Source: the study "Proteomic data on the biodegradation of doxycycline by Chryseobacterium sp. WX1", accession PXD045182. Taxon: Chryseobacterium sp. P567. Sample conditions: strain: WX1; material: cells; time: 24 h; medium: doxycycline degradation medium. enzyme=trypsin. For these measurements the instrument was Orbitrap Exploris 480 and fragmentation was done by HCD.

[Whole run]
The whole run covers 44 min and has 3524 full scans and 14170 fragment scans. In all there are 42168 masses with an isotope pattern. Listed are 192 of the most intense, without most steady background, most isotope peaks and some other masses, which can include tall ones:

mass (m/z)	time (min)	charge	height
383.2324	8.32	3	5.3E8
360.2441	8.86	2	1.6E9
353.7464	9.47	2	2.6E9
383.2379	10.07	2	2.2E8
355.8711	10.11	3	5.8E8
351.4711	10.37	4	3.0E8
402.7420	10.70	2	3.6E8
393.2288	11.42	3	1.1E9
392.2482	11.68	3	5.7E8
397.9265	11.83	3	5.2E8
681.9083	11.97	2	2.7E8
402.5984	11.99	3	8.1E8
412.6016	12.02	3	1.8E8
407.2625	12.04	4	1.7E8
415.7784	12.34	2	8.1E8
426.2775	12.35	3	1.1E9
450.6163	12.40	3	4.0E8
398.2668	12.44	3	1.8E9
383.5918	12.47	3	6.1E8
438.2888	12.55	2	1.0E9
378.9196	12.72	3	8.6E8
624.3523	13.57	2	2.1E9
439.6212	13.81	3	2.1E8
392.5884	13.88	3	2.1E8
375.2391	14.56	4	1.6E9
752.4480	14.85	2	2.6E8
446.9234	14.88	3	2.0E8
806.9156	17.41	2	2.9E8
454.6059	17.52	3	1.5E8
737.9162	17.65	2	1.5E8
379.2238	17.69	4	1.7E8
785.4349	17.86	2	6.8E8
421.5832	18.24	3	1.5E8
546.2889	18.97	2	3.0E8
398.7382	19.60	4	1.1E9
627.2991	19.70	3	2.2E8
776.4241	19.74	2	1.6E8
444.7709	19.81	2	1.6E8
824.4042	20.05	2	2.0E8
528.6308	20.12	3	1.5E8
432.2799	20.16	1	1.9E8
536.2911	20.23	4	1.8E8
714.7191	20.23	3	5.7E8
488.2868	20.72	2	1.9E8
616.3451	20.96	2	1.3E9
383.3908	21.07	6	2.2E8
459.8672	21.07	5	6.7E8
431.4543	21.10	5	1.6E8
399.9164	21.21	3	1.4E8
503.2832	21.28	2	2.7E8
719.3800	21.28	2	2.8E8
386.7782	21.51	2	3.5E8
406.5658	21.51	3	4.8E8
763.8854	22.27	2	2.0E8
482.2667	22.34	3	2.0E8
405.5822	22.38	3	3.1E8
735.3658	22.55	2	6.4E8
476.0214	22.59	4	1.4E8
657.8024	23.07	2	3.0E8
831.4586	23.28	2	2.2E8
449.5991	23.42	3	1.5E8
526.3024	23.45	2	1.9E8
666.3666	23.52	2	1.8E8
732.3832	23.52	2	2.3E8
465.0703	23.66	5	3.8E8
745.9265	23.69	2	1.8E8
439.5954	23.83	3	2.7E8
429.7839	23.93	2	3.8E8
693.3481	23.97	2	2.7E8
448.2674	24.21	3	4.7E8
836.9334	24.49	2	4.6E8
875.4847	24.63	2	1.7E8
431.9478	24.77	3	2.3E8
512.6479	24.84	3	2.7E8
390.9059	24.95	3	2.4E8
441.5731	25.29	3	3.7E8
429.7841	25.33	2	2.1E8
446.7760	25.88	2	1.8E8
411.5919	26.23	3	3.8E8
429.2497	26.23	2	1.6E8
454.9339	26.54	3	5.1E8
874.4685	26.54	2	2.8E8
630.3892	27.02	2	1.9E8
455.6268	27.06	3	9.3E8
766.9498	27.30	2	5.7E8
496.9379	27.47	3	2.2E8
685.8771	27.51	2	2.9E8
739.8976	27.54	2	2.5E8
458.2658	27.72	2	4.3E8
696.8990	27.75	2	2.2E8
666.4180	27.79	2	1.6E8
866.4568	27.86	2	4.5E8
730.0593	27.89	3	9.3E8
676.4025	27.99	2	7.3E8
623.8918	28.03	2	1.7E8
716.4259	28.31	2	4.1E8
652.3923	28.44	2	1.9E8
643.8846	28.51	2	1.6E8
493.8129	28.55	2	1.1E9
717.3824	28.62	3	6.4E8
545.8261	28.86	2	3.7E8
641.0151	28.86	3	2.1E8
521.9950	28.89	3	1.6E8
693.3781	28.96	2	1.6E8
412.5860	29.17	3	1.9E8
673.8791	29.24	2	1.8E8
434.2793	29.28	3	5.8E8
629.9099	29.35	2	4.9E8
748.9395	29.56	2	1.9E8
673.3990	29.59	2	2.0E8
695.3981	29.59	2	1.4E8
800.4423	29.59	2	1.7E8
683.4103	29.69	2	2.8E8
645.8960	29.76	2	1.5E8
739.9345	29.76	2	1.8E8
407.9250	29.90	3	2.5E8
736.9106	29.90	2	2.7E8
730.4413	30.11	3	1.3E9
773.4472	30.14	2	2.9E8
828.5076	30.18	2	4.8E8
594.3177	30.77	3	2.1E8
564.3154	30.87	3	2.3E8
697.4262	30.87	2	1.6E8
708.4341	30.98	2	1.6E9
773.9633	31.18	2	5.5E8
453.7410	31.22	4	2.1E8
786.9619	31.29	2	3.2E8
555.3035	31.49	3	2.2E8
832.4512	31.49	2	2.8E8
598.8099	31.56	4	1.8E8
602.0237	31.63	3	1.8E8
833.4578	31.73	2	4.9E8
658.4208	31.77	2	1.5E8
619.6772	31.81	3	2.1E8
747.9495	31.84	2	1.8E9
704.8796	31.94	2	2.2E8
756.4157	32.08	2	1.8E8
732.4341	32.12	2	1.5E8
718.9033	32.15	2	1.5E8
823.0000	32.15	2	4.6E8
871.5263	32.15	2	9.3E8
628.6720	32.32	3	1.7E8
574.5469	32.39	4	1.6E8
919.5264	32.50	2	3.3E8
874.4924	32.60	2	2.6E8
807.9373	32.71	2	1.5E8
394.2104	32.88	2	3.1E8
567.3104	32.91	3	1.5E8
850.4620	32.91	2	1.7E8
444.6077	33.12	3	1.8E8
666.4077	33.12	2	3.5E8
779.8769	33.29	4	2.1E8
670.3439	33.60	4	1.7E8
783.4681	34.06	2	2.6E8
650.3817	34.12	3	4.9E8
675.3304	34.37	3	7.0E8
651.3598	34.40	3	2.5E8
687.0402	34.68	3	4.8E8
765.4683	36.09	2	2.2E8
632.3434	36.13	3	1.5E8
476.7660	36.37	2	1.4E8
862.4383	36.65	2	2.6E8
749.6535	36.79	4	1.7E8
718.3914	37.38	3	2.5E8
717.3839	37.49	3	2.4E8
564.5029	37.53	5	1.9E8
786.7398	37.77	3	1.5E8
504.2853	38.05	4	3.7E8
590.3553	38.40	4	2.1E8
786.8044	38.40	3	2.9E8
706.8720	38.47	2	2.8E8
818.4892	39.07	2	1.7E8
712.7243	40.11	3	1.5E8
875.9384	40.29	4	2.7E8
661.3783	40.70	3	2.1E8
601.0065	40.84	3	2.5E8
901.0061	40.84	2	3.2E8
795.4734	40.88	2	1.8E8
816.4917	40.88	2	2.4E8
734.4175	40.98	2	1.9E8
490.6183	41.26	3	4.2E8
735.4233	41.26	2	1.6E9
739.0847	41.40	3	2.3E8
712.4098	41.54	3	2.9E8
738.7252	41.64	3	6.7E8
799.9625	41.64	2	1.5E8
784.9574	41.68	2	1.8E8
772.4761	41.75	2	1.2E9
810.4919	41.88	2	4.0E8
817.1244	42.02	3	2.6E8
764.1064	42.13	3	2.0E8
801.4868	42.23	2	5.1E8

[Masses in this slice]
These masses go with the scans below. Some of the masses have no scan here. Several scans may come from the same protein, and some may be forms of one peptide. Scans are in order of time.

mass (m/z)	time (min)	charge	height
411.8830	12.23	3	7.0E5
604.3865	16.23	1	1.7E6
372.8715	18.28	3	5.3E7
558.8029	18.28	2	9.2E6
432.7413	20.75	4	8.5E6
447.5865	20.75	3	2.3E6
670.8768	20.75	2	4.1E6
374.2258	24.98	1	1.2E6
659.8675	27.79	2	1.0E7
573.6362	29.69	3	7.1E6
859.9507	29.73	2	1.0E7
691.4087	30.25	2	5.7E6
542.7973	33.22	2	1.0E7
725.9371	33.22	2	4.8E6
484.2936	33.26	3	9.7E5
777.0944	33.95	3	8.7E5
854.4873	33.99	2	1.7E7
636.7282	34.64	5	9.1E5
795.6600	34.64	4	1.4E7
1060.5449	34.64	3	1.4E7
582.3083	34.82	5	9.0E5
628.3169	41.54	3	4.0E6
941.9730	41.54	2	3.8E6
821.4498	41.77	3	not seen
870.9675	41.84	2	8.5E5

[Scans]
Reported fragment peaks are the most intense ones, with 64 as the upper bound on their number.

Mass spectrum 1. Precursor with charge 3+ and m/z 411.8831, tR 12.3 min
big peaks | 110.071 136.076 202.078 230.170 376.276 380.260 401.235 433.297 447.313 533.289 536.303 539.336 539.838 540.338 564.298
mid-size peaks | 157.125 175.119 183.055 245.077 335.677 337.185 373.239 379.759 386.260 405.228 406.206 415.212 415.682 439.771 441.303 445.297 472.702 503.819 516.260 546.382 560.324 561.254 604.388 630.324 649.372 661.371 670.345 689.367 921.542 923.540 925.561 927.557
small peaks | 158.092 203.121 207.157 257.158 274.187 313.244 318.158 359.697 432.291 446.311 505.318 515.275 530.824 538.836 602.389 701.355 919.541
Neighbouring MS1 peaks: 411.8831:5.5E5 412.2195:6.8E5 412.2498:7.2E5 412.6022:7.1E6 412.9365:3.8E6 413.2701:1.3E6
Call: [+229.1629]-GNYHQMVR 99%
From: CocE/NonD family hydrolase (EG352_10115, A0AAD1DVP3, Chryseobacterium indologenes)
Fragment assignments: 110.071 immonium H, 230.170 cleaved tag, 136.076 immonium Y, 536.303 a3, 401.235 b2, 564.298 b3, 533.289 y4, 175.119 y1, 405.228 y3, 516.260 y4-NH3, 415.212 b5(2+), 670.345 y5, 373.239 a2, 335.677 y5(2+), 406.206 precursor-NH3(3+), 257.158 y2-NH3, 158.092 y1-NH3, 274.187 y2, 701.355 b4, 203.121 y3(2+), 515.275 y4-H2O

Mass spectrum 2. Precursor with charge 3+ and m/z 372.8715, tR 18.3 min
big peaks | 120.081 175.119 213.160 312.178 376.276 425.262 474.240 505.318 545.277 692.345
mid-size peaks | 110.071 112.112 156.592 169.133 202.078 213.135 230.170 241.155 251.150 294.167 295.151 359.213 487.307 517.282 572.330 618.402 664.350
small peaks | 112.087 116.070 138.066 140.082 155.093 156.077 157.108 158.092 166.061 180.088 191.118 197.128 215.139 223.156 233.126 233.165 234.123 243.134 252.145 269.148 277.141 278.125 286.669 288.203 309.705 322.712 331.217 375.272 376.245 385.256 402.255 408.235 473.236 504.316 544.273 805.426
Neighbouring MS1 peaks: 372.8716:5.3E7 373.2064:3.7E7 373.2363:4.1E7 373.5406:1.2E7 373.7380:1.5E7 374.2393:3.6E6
Call: [+229.1629]-EDAFIHR 98%
From: DEAD/DEAH box helicase (EU348_08635, A0A411DLK8, Chryseobacterium indologenes)
Fragment assignments: 120.081 immonium F, 474.240 b2, 545.277 b3, 312.178 y2, 425.262 y3, 175.119 y1, 692.345 b4, 110.071 immonium H, 664.350 a4, 517.282 a3, 572.330 y4, 359.213 b1, 156.592 y2(2+), 295.151 y2-NH3, 230.170 cleaved tag, 251.150 internal-IH, 294.167 y2-H2O, 213.135 y3(2+), 158.092 y1-NH3, 331.217 a1, 286.669 y4(2+), 112.087 immonium R-NH3, 408.235 y3-NH3, 223.156 internal-IH-CO, 157.108 y1-H2O, 805.426 b5

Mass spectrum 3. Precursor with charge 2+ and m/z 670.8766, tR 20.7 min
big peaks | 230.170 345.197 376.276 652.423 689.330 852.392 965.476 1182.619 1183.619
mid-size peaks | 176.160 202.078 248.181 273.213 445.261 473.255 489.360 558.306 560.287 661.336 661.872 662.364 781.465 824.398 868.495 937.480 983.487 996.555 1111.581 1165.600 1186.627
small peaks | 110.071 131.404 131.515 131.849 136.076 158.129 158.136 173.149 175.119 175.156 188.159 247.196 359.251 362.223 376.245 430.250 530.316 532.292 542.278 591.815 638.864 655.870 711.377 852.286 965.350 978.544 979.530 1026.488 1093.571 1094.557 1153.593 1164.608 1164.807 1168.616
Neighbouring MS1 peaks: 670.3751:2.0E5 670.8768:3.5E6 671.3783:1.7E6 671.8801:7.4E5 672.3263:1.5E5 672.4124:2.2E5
Call: [+229.1629]-DQSEYIK[+229.1629] 95%
From: Tetratricopeptide repeat protein (EU348_19200, A0A411DS80, Chryseobacterium indologenes)
Fragment assignments: 230.170 cleaved tag, 852.392 b5, 376.276 y1, 345.197 b1, 689.330 b4, 965.476 b6, 652.423 y3, 996.555 y6, 868.495 y5, 489.360 y2, 473.255 b2, 661.872 precursor-H2O(2+), 662.364 precursor-NH3(2+), 560.287 b3, 781.465 y4, 824.398 a5, 661.336 a4, 445.261 a2, 937.480 a6, 979.530 y6-NH3, 532.292 a3, 978.544 y6-H2O, 136.076 immonium Y, 542.278 b3-H2O, 359.251 y1-NH3

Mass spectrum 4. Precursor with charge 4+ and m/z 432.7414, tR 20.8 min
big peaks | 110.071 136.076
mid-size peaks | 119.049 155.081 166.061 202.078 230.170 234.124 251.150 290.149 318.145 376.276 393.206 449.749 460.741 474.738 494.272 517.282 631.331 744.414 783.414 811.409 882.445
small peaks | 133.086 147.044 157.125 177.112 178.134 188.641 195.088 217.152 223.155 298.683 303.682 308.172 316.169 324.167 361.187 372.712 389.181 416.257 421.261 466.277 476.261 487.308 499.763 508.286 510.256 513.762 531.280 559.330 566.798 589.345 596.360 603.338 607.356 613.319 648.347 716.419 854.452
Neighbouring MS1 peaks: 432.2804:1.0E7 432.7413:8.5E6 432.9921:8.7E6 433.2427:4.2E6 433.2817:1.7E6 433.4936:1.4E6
Call: IHGLSVHPGYAYGK[+229.1629] 99%
From: Peptidase T (pepT, A0A411DRV4, Chryseobacterium indologenes)
Fragment assignments: 136.076 immonium Y, 110.071 immonium H, 251.150 b2, 376.276 y1, 318.145 internal-PGY, 155.081 internal-PG, 449.749 b9(2+), 230.170 cleaved tag, 744.414 b7, 596.360 y3, 223.155 a2, 531.280 b10(2+), 607.356 b6, 372.712 b7(2+), 308.172 b3, 389.181 internal-PGYA, 716.419 a7, 188.641 y1(2+), 589.345 b6-H2O, 217.152 y2(2+), 566.798 b11(2+), 324.167 internal-SVH, 195.088 internal-HG, 508.286 b5, 298.683 y3(2+)

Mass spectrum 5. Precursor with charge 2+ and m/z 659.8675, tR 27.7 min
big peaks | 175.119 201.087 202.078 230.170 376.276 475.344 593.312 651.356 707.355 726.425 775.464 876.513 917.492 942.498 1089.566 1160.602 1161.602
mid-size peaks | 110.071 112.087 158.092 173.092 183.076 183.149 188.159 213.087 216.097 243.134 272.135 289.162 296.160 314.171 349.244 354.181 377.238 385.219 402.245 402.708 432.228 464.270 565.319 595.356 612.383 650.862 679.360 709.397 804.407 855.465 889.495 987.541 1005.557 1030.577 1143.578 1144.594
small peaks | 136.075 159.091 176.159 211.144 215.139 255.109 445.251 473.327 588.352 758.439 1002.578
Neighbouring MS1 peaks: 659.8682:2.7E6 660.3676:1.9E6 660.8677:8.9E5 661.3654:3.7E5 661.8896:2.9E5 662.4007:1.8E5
Call: [+229.1629]-FSENPIINR 99%
From: Glycosidase (EG352_16030, A0AAD0YXK5, Chryseobacterium indologenes)
Fragment assignments: 707.355 b4, 230.170 cleaved tag, 175.119 y1, 942.498 y8, 917.492 b6, 593.312 b3, 726.425 y6, 651.356 precursor-NH3(2+), 612.383 y5, 377.238 b1, 349.244 a1, 804.407 b5, 272.135 y2-NH3, 889.495 a6, 1030.577 b7, 650.862 precursor-H2O(2+), 289.162 y2, 385.219 y3-NH3, 464.270 b2, 595.356 y5-NH3, 855.465 y7, 158.092 y1-NH3, 679.360 a4, 709.397 y6-NH3, 112.087 immonium R-NH3, 565.319 a3, 402.245 y3, 1002.578 a7

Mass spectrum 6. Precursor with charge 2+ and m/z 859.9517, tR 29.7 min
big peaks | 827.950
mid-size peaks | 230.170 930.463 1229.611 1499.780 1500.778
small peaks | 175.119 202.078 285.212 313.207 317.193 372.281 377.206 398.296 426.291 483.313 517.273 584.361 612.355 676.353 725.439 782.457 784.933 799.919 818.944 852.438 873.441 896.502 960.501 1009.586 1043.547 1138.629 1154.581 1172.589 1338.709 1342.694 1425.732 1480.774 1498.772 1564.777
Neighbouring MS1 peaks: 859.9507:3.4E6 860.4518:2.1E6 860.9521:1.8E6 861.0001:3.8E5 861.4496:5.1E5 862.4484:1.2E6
Call: [+229.1629]-M[+15.9949]IGEIGGGLEAEAAR 99%
From: Succinate--CoA ligase [ADP-forming] subunit alpha (sucD, A0A1Z3W3T2, Chryseobacterium indologenes)
Fragment assignments: 827.950 precursor-CH4SO(2+), 1229.611 y13, 230.170 cleaved tag, 930.463 y10, 175.119 y1, 612.355 b4-CH4SO, 1342.694 y14, 1043.547 y11, 517.273 y5, 317.193 y3, 377.206 b1, 725.439 b5-CH4SO, 426.291 b2-CH4SO, 1138.629 b10-CH4SO, 896.502 b8-CH4SO, 1338.709 b12-CH4SO, 1172.589 y12, 676.353 b4, 1009.586 b9-CH4SO, 873.441 y9, 1480.774 b14-CH4SO, 960.501 b8, 483.313 b3-CH4SO, 782.457 b6-CH4SO, 1154.581 y12-H2O

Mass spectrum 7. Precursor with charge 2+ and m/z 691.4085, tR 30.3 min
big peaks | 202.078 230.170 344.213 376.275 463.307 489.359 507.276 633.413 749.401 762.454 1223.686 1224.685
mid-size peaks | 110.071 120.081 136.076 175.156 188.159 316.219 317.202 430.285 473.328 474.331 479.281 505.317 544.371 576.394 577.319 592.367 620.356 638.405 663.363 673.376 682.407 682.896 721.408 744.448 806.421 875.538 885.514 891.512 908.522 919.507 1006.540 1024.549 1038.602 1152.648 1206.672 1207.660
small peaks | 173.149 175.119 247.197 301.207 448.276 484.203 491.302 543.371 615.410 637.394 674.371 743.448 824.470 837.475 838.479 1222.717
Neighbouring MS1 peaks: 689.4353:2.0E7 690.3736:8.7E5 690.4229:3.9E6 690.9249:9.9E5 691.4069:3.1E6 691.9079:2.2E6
Call: [+229.1629]-NYLEGISK[+229.1629] 95%
From: Tetratricopeptide repeat protein (EU348_19200, A0A411DS80, Chryseobacterium indologenes)
Fragment assignments: 230.170 cleaved tag, 376.275 y1, 633.413 y4, 344.213 b1, 507.276 b2, 749.401 b4, 463.307 y2, 762.454 y5, 620.356 b3, 875.538 y6, 806.421 b5, 919.507 b6, 682.896 precursor-NH3(2+), 479.281 a2, 1038.602 y7, 744.448 y5-H2O, 136.076 immonium Y, 1006.540 b7, 682.407 precursor-H2O(2+), 891.512 a6, 316.219 a1, 721.408 a4, 576.394 y3, 592.367 a3

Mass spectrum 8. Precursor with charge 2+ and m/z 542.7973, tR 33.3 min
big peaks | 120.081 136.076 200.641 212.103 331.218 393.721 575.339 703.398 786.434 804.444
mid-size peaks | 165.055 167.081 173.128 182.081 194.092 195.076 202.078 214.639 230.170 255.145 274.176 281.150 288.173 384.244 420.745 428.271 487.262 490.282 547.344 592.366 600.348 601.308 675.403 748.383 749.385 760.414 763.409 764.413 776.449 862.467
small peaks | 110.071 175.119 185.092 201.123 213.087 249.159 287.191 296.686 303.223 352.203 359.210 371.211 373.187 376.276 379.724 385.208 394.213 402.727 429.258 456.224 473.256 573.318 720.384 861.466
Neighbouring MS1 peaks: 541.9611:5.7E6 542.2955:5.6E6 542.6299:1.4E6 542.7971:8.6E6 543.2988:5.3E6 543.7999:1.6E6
Call: [+229.1629]-TPFQTVY 99%
From: DEAD/DEAH box helicase (EU348_08635, A0A411DLK8, Chryseobacterium indologenes)
Fragment assignments: 575.339 b3, 786.434 b5-H2O, 703.398 b4, 331.218 b1, 120.081 immonium F, 136.076 immonium Y, 804.444 b5, 182.081 y1, 547.344 a3, 173.128 internal-TV-CO, 675.403 a4, 776.449 a5, 230.170 cleaved tag, 428.271 b2, 281.150 y2, 303.223 a1, 201.123 internal-TV, 373.187 internal-PFQ

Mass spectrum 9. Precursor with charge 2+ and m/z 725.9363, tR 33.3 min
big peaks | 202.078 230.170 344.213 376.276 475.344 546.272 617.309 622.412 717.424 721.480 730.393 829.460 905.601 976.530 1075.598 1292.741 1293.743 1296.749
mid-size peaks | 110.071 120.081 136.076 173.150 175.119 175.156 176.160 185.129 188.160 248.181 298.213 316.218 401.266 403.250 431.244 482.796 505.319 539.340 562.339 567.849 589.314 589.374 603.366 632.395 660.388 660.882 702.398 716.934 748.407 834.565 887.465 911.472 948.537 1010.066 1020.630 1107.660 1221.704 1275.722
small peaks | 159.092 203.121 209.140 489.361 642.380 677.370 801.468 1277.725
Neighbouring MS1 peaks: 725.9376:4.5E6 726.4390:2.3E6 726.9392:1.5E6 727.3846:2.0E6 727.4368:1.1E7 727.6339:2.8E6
Call: [+229.1629]-NSDAIVFVK[+229.1629] 99%
From: S9 family peptidase (EU348_14890, A0A411DPV5, Chryseobacterium indologenes)
Fragment assignments: 376.276 y1, 230.170 cleaved tag, 546.272 b3, 730.393 b5, 829.460 b6, 617.309 b4, 622.412 y3, 721.480 y4, 976.530 b7, 905.601 y6, 475.344 y2, 717.424 precursor-NH3(2+), 1075.598 b8, 344.213 b1, 1107.660 y8, 120.081 immonium F, 702.398 a5, 716.934 precursor-H2O(2+), 834.565 y5, 431.244 b2, 316.218 a1, 1020.630 y7, 185.129 internal-AI, 403.250 a2, 589.314 a4, 948.537 a7, 801.468 a6

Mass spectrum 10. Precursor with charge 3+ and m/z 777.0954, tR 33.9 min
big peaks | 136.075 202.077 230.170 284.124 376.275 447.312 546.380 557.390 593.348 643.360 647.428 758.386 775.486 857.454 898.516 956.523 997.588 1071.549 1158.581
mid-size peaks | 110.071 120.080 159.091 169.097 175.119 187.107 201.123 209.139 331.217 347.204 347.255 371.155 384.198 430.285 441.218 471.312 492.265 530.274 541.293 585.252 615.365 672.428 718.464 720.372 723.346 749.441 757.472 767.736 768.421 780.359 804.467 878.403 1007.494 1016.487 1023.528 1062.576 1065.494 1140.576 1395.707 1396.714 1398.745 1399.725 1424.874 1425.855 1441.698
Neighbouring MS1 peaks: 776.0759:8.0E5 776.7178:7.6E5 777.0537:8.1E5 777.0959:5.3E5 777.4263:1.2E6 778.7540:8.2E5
Call: [+229.1629]-ENGIN[+0.9840]VVDSPADIGATVAK[+229.1629] 99%
From: Succinate--CoA ligase [ADP-forming] subunit alpha (sucD, A0A1Z3W3T2, Chryseobacterium indologenes)
Fragment assignments: 447.312 y2, 230.170 cleaved tag, 376.275 y1, 284.124 internal-PAD, 857.454 b6, 775.486 y6, 643.360 b4, 758.386 b5, 1158.581 b9, 647.428 y4, 956.523 b7, 546.380 y3, 1071.549 b8, 1441.698 b12, 371.155 internal-DSPA, 1140.576 b9-H2O, 718.464 y5, 430.285 y2-NH3, 757.472 y6-H2O, 331.217 a1, 201.123 internal-TV, 615.365 a4, 169.097 internal-PA, 530.274 b3

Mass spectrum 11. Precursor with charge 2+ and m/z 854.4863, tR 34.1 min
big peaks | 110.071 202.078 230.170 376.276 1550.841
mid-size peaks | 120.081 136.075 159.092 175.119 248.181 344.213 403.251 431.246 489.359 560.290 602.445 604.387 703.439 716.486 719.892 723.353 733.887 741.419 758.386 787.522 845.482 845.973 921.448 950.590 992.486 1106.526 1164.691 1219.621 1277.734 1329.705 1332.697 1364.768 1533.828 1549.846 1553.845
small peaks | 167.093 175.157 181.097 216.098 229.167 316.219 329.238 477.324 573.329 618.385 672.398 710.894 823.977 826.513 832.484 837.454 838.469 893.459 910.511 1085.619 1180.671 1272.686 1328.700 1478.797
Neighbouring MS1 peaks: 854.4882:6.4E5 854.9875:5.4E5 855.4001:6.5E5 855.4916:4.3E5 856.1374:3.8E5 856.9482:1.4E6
Call: [+229.1629]-NSPTEYANLLK[+229.1629] 99%
From: S9 family peptidase (EU348_14890, A0A411DPV5, Chryseobacterium indologenes)
Fragment assignments: 230.170 cleaved tag, 376.276 y1, 136.075 immonium Y, 431.246 b2, 344.213 b1, 845.973 precursor-NH3(2+), 489.359 y2, 1277.734 y9, 758.386 b5, 403.251 a2, 1106.526 b8, 787.522 y5, 950.590 y6, 602.445 y3, 716.486 y4, 845.482 precursor-H2O(2+), 1219.621 b9, 1332.697 b10, 992.486 b7, 921.448 b6, 1364.768 y10, 316.219 a1, 893.459 a6, 1180.671 y8

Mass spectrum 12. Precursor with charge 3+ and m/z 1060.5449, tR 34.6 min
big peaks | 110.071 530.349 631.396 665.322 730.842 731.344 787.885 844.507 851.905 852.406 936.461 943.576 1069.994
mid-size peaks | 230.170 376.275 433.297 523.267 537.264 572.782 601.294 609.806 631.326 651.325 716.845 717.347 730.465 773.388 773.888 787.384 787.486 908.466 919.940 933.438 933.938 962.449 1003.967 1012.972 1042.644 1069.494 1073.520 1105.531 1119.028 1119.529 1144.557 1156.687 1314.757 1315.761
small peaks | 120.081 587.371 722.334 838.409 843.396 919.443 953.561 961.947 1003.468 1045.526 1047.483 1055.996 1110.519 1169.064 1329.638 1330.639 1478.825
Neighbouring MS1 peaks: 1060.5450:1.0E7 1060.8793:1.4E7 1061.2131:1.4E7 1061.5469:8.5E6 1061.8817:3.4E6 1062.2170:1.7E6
Call: [+229.1629]-TGNEGTFHAGQMIEYGTNVVGGVTPGK[+229.1629] 99%
From: Succinate--CoA ligase [ADP-forming] subunit alpha (sucD, A0A1Z3W3T2, Chryseobacterium indologenes)
Fragment assignments: 530.349 y3, 844.507 y7, 665.322 b11(2+), 852.406 b14(2+) isotope, 631.396 y4, 731.344 b12(2+) isotope, 943.576 y8, 730.842 b12(2+), 851.905 b14(2+), 936.461 b7, 110.071 immonium H, 787.885 b13(2+) isotope, 537.264 b8(2+), 787.384 b13(2+), 1073.520 b8, 933.938 b15(2+) isotope, 787.486 y6, 572.782 b9(2+), 1119.529 b19(2+) isotope, 230.170 cleaved tag, 601.294 b10(2+), 1069.494 b18(2+), 376.275 y1, 962.449 b16(2+) isotope, 933.438 b15(2+), 1144.557 b9, 1003.967 b17-NH3(2+), 1315.761 y12 isotope, 1314.757 y12, 631.326 b4, 1042.644 y9, 1119.028 b19(2+), 730.465 y5, 1156.687 y10, 908.466 a7, 433.297 y2, 961.947 b16(2+), 843.396 b14-NH3(2+), 120.081 immonium F, 722.334 b12-NH3(2+), 919.443 b7-NH3, 1330.639 b11 isotope, 1003.468 b17-H2O(2+), 1045.526 a8, 1329.638 b11, 1110.519 b19-NH3(2+)

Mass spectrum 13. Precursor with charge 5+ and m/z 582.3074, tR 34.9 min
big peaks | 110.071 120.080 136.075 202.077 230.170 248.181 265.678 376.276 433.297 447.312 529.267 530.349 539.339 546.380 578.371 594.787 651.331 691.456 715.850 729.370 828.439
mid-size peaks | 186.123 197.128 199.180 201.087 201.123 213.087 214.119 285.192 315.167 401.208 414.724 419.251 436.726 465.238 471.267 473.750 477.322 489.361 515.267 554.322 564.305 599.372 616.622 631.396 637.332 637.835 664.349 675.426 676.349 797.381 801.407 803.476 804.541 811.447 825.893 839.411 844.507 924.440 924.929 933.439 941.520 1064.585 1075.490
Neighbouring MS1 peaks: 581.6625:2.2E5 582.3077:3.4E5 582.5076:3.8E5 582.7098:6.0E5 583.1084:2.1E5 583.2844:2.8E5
Against scan 12, the neutral mass is about 272.11 Da lighter. Shared peaks include that scan's y1, y2, y3, y4 and y7. Shifted by that mass, divided by the ion's charge: that scan's b7 to 664.349 (b4 here), b8 to 801.407 (b5 here), b8(2+) to 401.208 (b5(2+) here), b9(2+) to 436.726 (b6(2+) here), b10(2+) to 465.238 (b7(2+) here).
Call: [+229.1629]-EGTFHAGQMIEYGTNVVGGVTPGK[+229.1629] 99%
From: Succinate--CoA ligase [ADP-forming] subunit alpha (sucD, A0A1Z3W3T2, Chryseobacterium indologenes)
Fragment assignments: 376.276 y1, 530.349 y3, 136.075 immonium Y, 529.267 b8(2+), 265.678 y3(2+), 715.850 b11(2+), 433.297 y2, 594.787 b9(2+), 110.071 immonium H, 230.170 cleaved tag, 120.080 immonium F, 651.331 b10(2+), 465.238 b7(2+), 844.507 y7, 933.439 b15(2+), 631.396 y4, 801.407 b5, 797.381 b12(2+), 401.208 b5(2+), 214.119 internal-NV, 201.123 internal-VT, 315.167 internal-TNV, 664.349 b4, 825.893 b13(2+), 436.726 b6(2+), 924.440 b15-H2O(2+), 924.929 b15-NH3(2+), 186.123 internal-NV-CO

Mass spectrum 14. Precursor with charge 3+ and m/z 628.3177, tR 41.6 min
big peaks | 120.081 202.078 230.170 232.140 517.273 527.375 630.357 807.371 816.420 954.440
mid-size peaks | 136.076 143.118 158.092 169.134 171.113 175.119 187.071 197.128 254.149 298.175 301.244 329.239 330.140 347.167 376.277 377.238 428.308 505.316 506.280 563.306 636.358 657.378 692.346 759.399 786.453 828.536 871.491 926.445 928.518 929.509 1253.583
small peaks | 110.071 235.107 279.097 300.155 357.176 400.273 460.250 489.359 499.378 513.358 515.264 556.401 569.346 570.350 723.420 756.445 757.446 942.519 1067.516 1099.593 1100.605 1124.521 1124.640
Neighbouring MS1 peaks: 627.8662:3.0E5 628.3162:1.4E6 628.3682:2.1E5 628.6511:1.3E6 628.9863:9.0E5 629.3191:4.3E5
Call: [+229.1629]-FEGEDFLGEIGIDGR 99%
From: Homoserine dehydrogenase (EG352_17555, A0A5R9PWI7, Chryseobacterium indologenes)
Fragment assignments: 807.371 b5, 120.081 immonium F, 517.273 y5, 954.440 b6, 816.420 y8, 232.140 y2, 230.170 cleaved tag, 630.357 y6, 1253.583 b9, 187.071 internal-EG, 347.167 y3, 692.346 b4, 506.280 b2, 759.399 y7, 926.445 a6, 175.119 y1, 158.092 y1-NH3, 171.113 internal-LG, 563.306 b3, 929.509 y9, 377.238 b1, 330.140 y3-NH3, 143.118 internal-LG-CO, 300.155 internal-LGE, 1067.516 b7, 460.250 y4, 357.176 internal-GEIG

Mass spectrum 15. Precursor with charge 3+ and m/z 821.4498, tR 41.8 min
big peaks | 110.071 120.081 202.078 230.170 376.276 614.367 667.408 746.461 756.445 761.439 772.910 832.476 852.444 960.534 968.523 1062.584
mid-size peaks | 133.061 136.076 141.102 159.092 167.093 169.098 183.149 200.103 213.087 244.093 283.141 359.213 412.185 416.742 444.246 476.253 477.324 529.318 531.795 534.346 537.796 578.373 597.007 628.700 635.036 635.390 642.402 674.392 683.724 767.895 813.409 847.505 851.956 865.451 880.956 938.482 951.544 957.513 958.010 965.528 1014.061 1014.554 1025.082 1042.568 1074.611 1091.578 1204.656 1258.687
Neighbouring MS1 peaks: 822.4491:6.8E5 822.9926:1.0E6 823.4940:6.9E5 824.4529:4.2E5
Call: [+229.1629]-LAAEFAQMLPANETPATTK[+229.1629] 99%
From: Peptidase T (pepT, A0A411DRV4, Chryseobacterium indologenes)
Fragment assignments: 746.461 y5, 230.170 cleaved tag, 960.534 b7, 120.081 immonium F, 376.276 y1, 614.367 b4, 761.439 b5, 832.476 b6, 1091.578 b8, 1258.687 y10, 477.324 y2, 578.373 y3, 847.505 y6, 1204.656 b9, 412.185 internal-PANE, 283.141 internal-PAN

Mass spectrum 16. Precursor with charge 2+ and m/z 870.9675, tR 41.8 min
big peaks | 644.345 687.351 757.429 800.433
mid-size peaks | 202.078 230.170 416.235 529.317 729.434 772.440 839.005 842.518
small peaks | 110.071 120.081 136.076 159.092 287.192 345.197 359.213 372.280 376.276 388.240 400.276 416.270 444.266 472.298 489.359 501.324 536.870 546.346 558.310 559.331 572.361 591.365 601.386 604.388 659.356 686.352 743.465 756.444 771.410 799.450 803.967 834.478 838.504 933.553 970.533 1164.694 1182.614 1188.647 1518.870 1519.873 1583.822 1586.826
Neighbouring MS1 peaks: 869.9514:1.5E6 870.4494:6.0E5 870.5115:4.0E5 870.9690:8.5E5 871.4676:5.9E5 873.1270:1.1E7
Call: [+229.1629]-ELSPDFWNFK[+229.1629] 45%
From: AraC family transcriptional regulator (EU348_20395, A0A411DSP7, Chryseobacterium indologenes), if the peptide is right
Fragment assignments: 230.170 cleaved tag, 376.276 y1, 359.213 b1, 559.331 b3, 120.081 immonium F, 472.298 b2, 1182.614 y7, 771.410 b5, 159.092 immonium W, 970.533 y5

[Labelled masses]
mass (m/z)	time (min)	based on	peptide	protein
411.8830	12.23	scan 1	[+229.1629]-GNYHQMVR	CocE/NonD family hydrolase (A0AAD1DVP3)
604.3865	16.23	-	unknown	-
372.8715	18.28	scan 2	[+229.1629]-EDAFIHR	DEAD/DEAH box helicase (A0A411DLK8)
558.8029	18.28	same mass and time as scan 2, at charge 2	[+229.1629]-EDAFIHR	DEAD/DEAH box helicase (A0A411DLK8)
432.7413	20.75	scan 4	IHGLSVHPGYAYGK[+229.1629]	pepT
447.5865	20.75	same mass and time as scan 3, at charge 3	[+229.1629]-DQSEYIK[+229.1629]	Tetratricopeptide repeat protein (A0A411DS80)
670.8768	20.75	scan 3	[+229.1629]-DQSEYIK[+229.1629]	Tetratricopeptide repeat protein (A0A411DS80)
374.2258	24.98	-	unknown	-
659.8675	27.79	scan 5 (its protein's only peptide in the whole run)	[+229.1629]-FSENPIINR	Glycosidase (A0AAD0YXK5) (rests on one peptide)
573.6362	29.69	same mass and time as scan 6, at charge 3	[+229.1629]-M[+15.9949]IGEIGGGLEAEAAR	sucD
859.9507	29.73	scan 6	[+229.1629]-M[+15.9949]IGEIGGGLEAEAAR	sucD
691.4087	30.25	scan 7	[+229.1629]-NYLEGISK[+229.1629]	Tetratricopeptide repeat protein (A0A411DS80)
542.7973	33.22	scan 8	[+229.1629]-TPFQTVY	DEAD/DEAH box helicase (A0A411DLK8)
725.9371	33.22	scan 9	[+229.1629]-NSDAIVFVK[+229.1629]	S9 family peptidase (A0A411DPV5)
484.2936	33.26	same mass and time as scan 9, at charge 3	[+229.1629]-NSDAIVFVK[+229.1629]	S9 family peptidase (A0A411DPV5)
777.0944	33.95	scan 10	[+229.1629]-ENGIN[+0.9840]VVDSPADIGATVAK[+229.1629]	sucD
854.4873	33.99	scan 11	[+229.1629]-NSPTEYANLLK[+229.1629]	S9 family peptidase (A0A411DPV5)
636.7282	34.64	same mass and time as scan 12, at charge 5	[+229.1629]-TGNEGTFHAGQMIEYGTNVVGGVTPGK[+229.1629]	sucD
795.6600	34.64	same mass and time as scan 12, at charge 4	[+229.1629]-TGNEGTFHAGQMIEYGTNVVGGVTPGK[+229.1629]	sucD
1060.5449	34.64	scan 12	[+229.1629]-TGNEGTFHAGQMIEYGTNVVGGVTPGK[+229.1629]	sucD
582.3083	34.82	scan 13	[+229.1629]-EGTFHAGQMIEYGTNVVGGVTPGK[+229.1629]	sucD
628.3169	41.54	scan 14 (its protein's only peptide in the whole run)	[+229.1629]-FEGEDFLGEIGIDGR	Homoserine dehydrogenase (A0A5R9PWI7) (rests on one peptide)
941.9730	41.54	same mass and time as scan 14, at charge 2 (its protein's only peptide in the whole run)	[+229.1629]-FEGEDFLGEIGIDGR	Homoserine dehydrogenase (A0A5R9PWI7) (rests on one peptide)
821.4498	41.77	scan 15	[+229.1629]-LAAEFAQMLPANETPATTK[+229.1629]	pepT
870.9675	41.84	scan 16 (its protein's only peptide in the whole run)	[+229.1629]-ELSPDFWNFK[+229.1629] (only a guess)	AraC family transcriptional regulator (A0A411DSP7), if the peptide is right (rests on one peptide)

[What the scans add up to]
- Scans 2 and 8: 2 peptides of DEAD/DEAH box helicase (EU348_08635, A0A411DLK8, Chryseobacterium indologenes). These scans cover residues 307-313 and 358-364 of its 435 residues.
- Scans 3 and 7: 2 peptides of Tetratricopeptide repeat protein (EU348_19200, A0A411DS80, Chryseobacterium indologenes). These scans cover residues 333-340 and 428-434 of its 850 residues.
- Scans 4 and 15: 2 peptides of Peptidase T (pepT, A0A411DRV4, Chryseobacterium indologenes). These scans cover residues 230-243 and 250-268 of its 415 residues.
- Scans 6, 10, 12 and 13: 4 peptides of Succinate--CoA ligase [ADP-forming] subunit alpha (sucD, A0A1Z3W3T2, Chryseobacterium indologenes). These scans cover residues 17-43, 206-220 and 269-287 of its 290 residues.
- Scans 9 and 11: 2 peptides of S9 family peptidase (EU348_14890, A0A411DPV5, Chryseobacterium indologenes). These scans cover residues 191-199 and 633-643 of its 709 residues.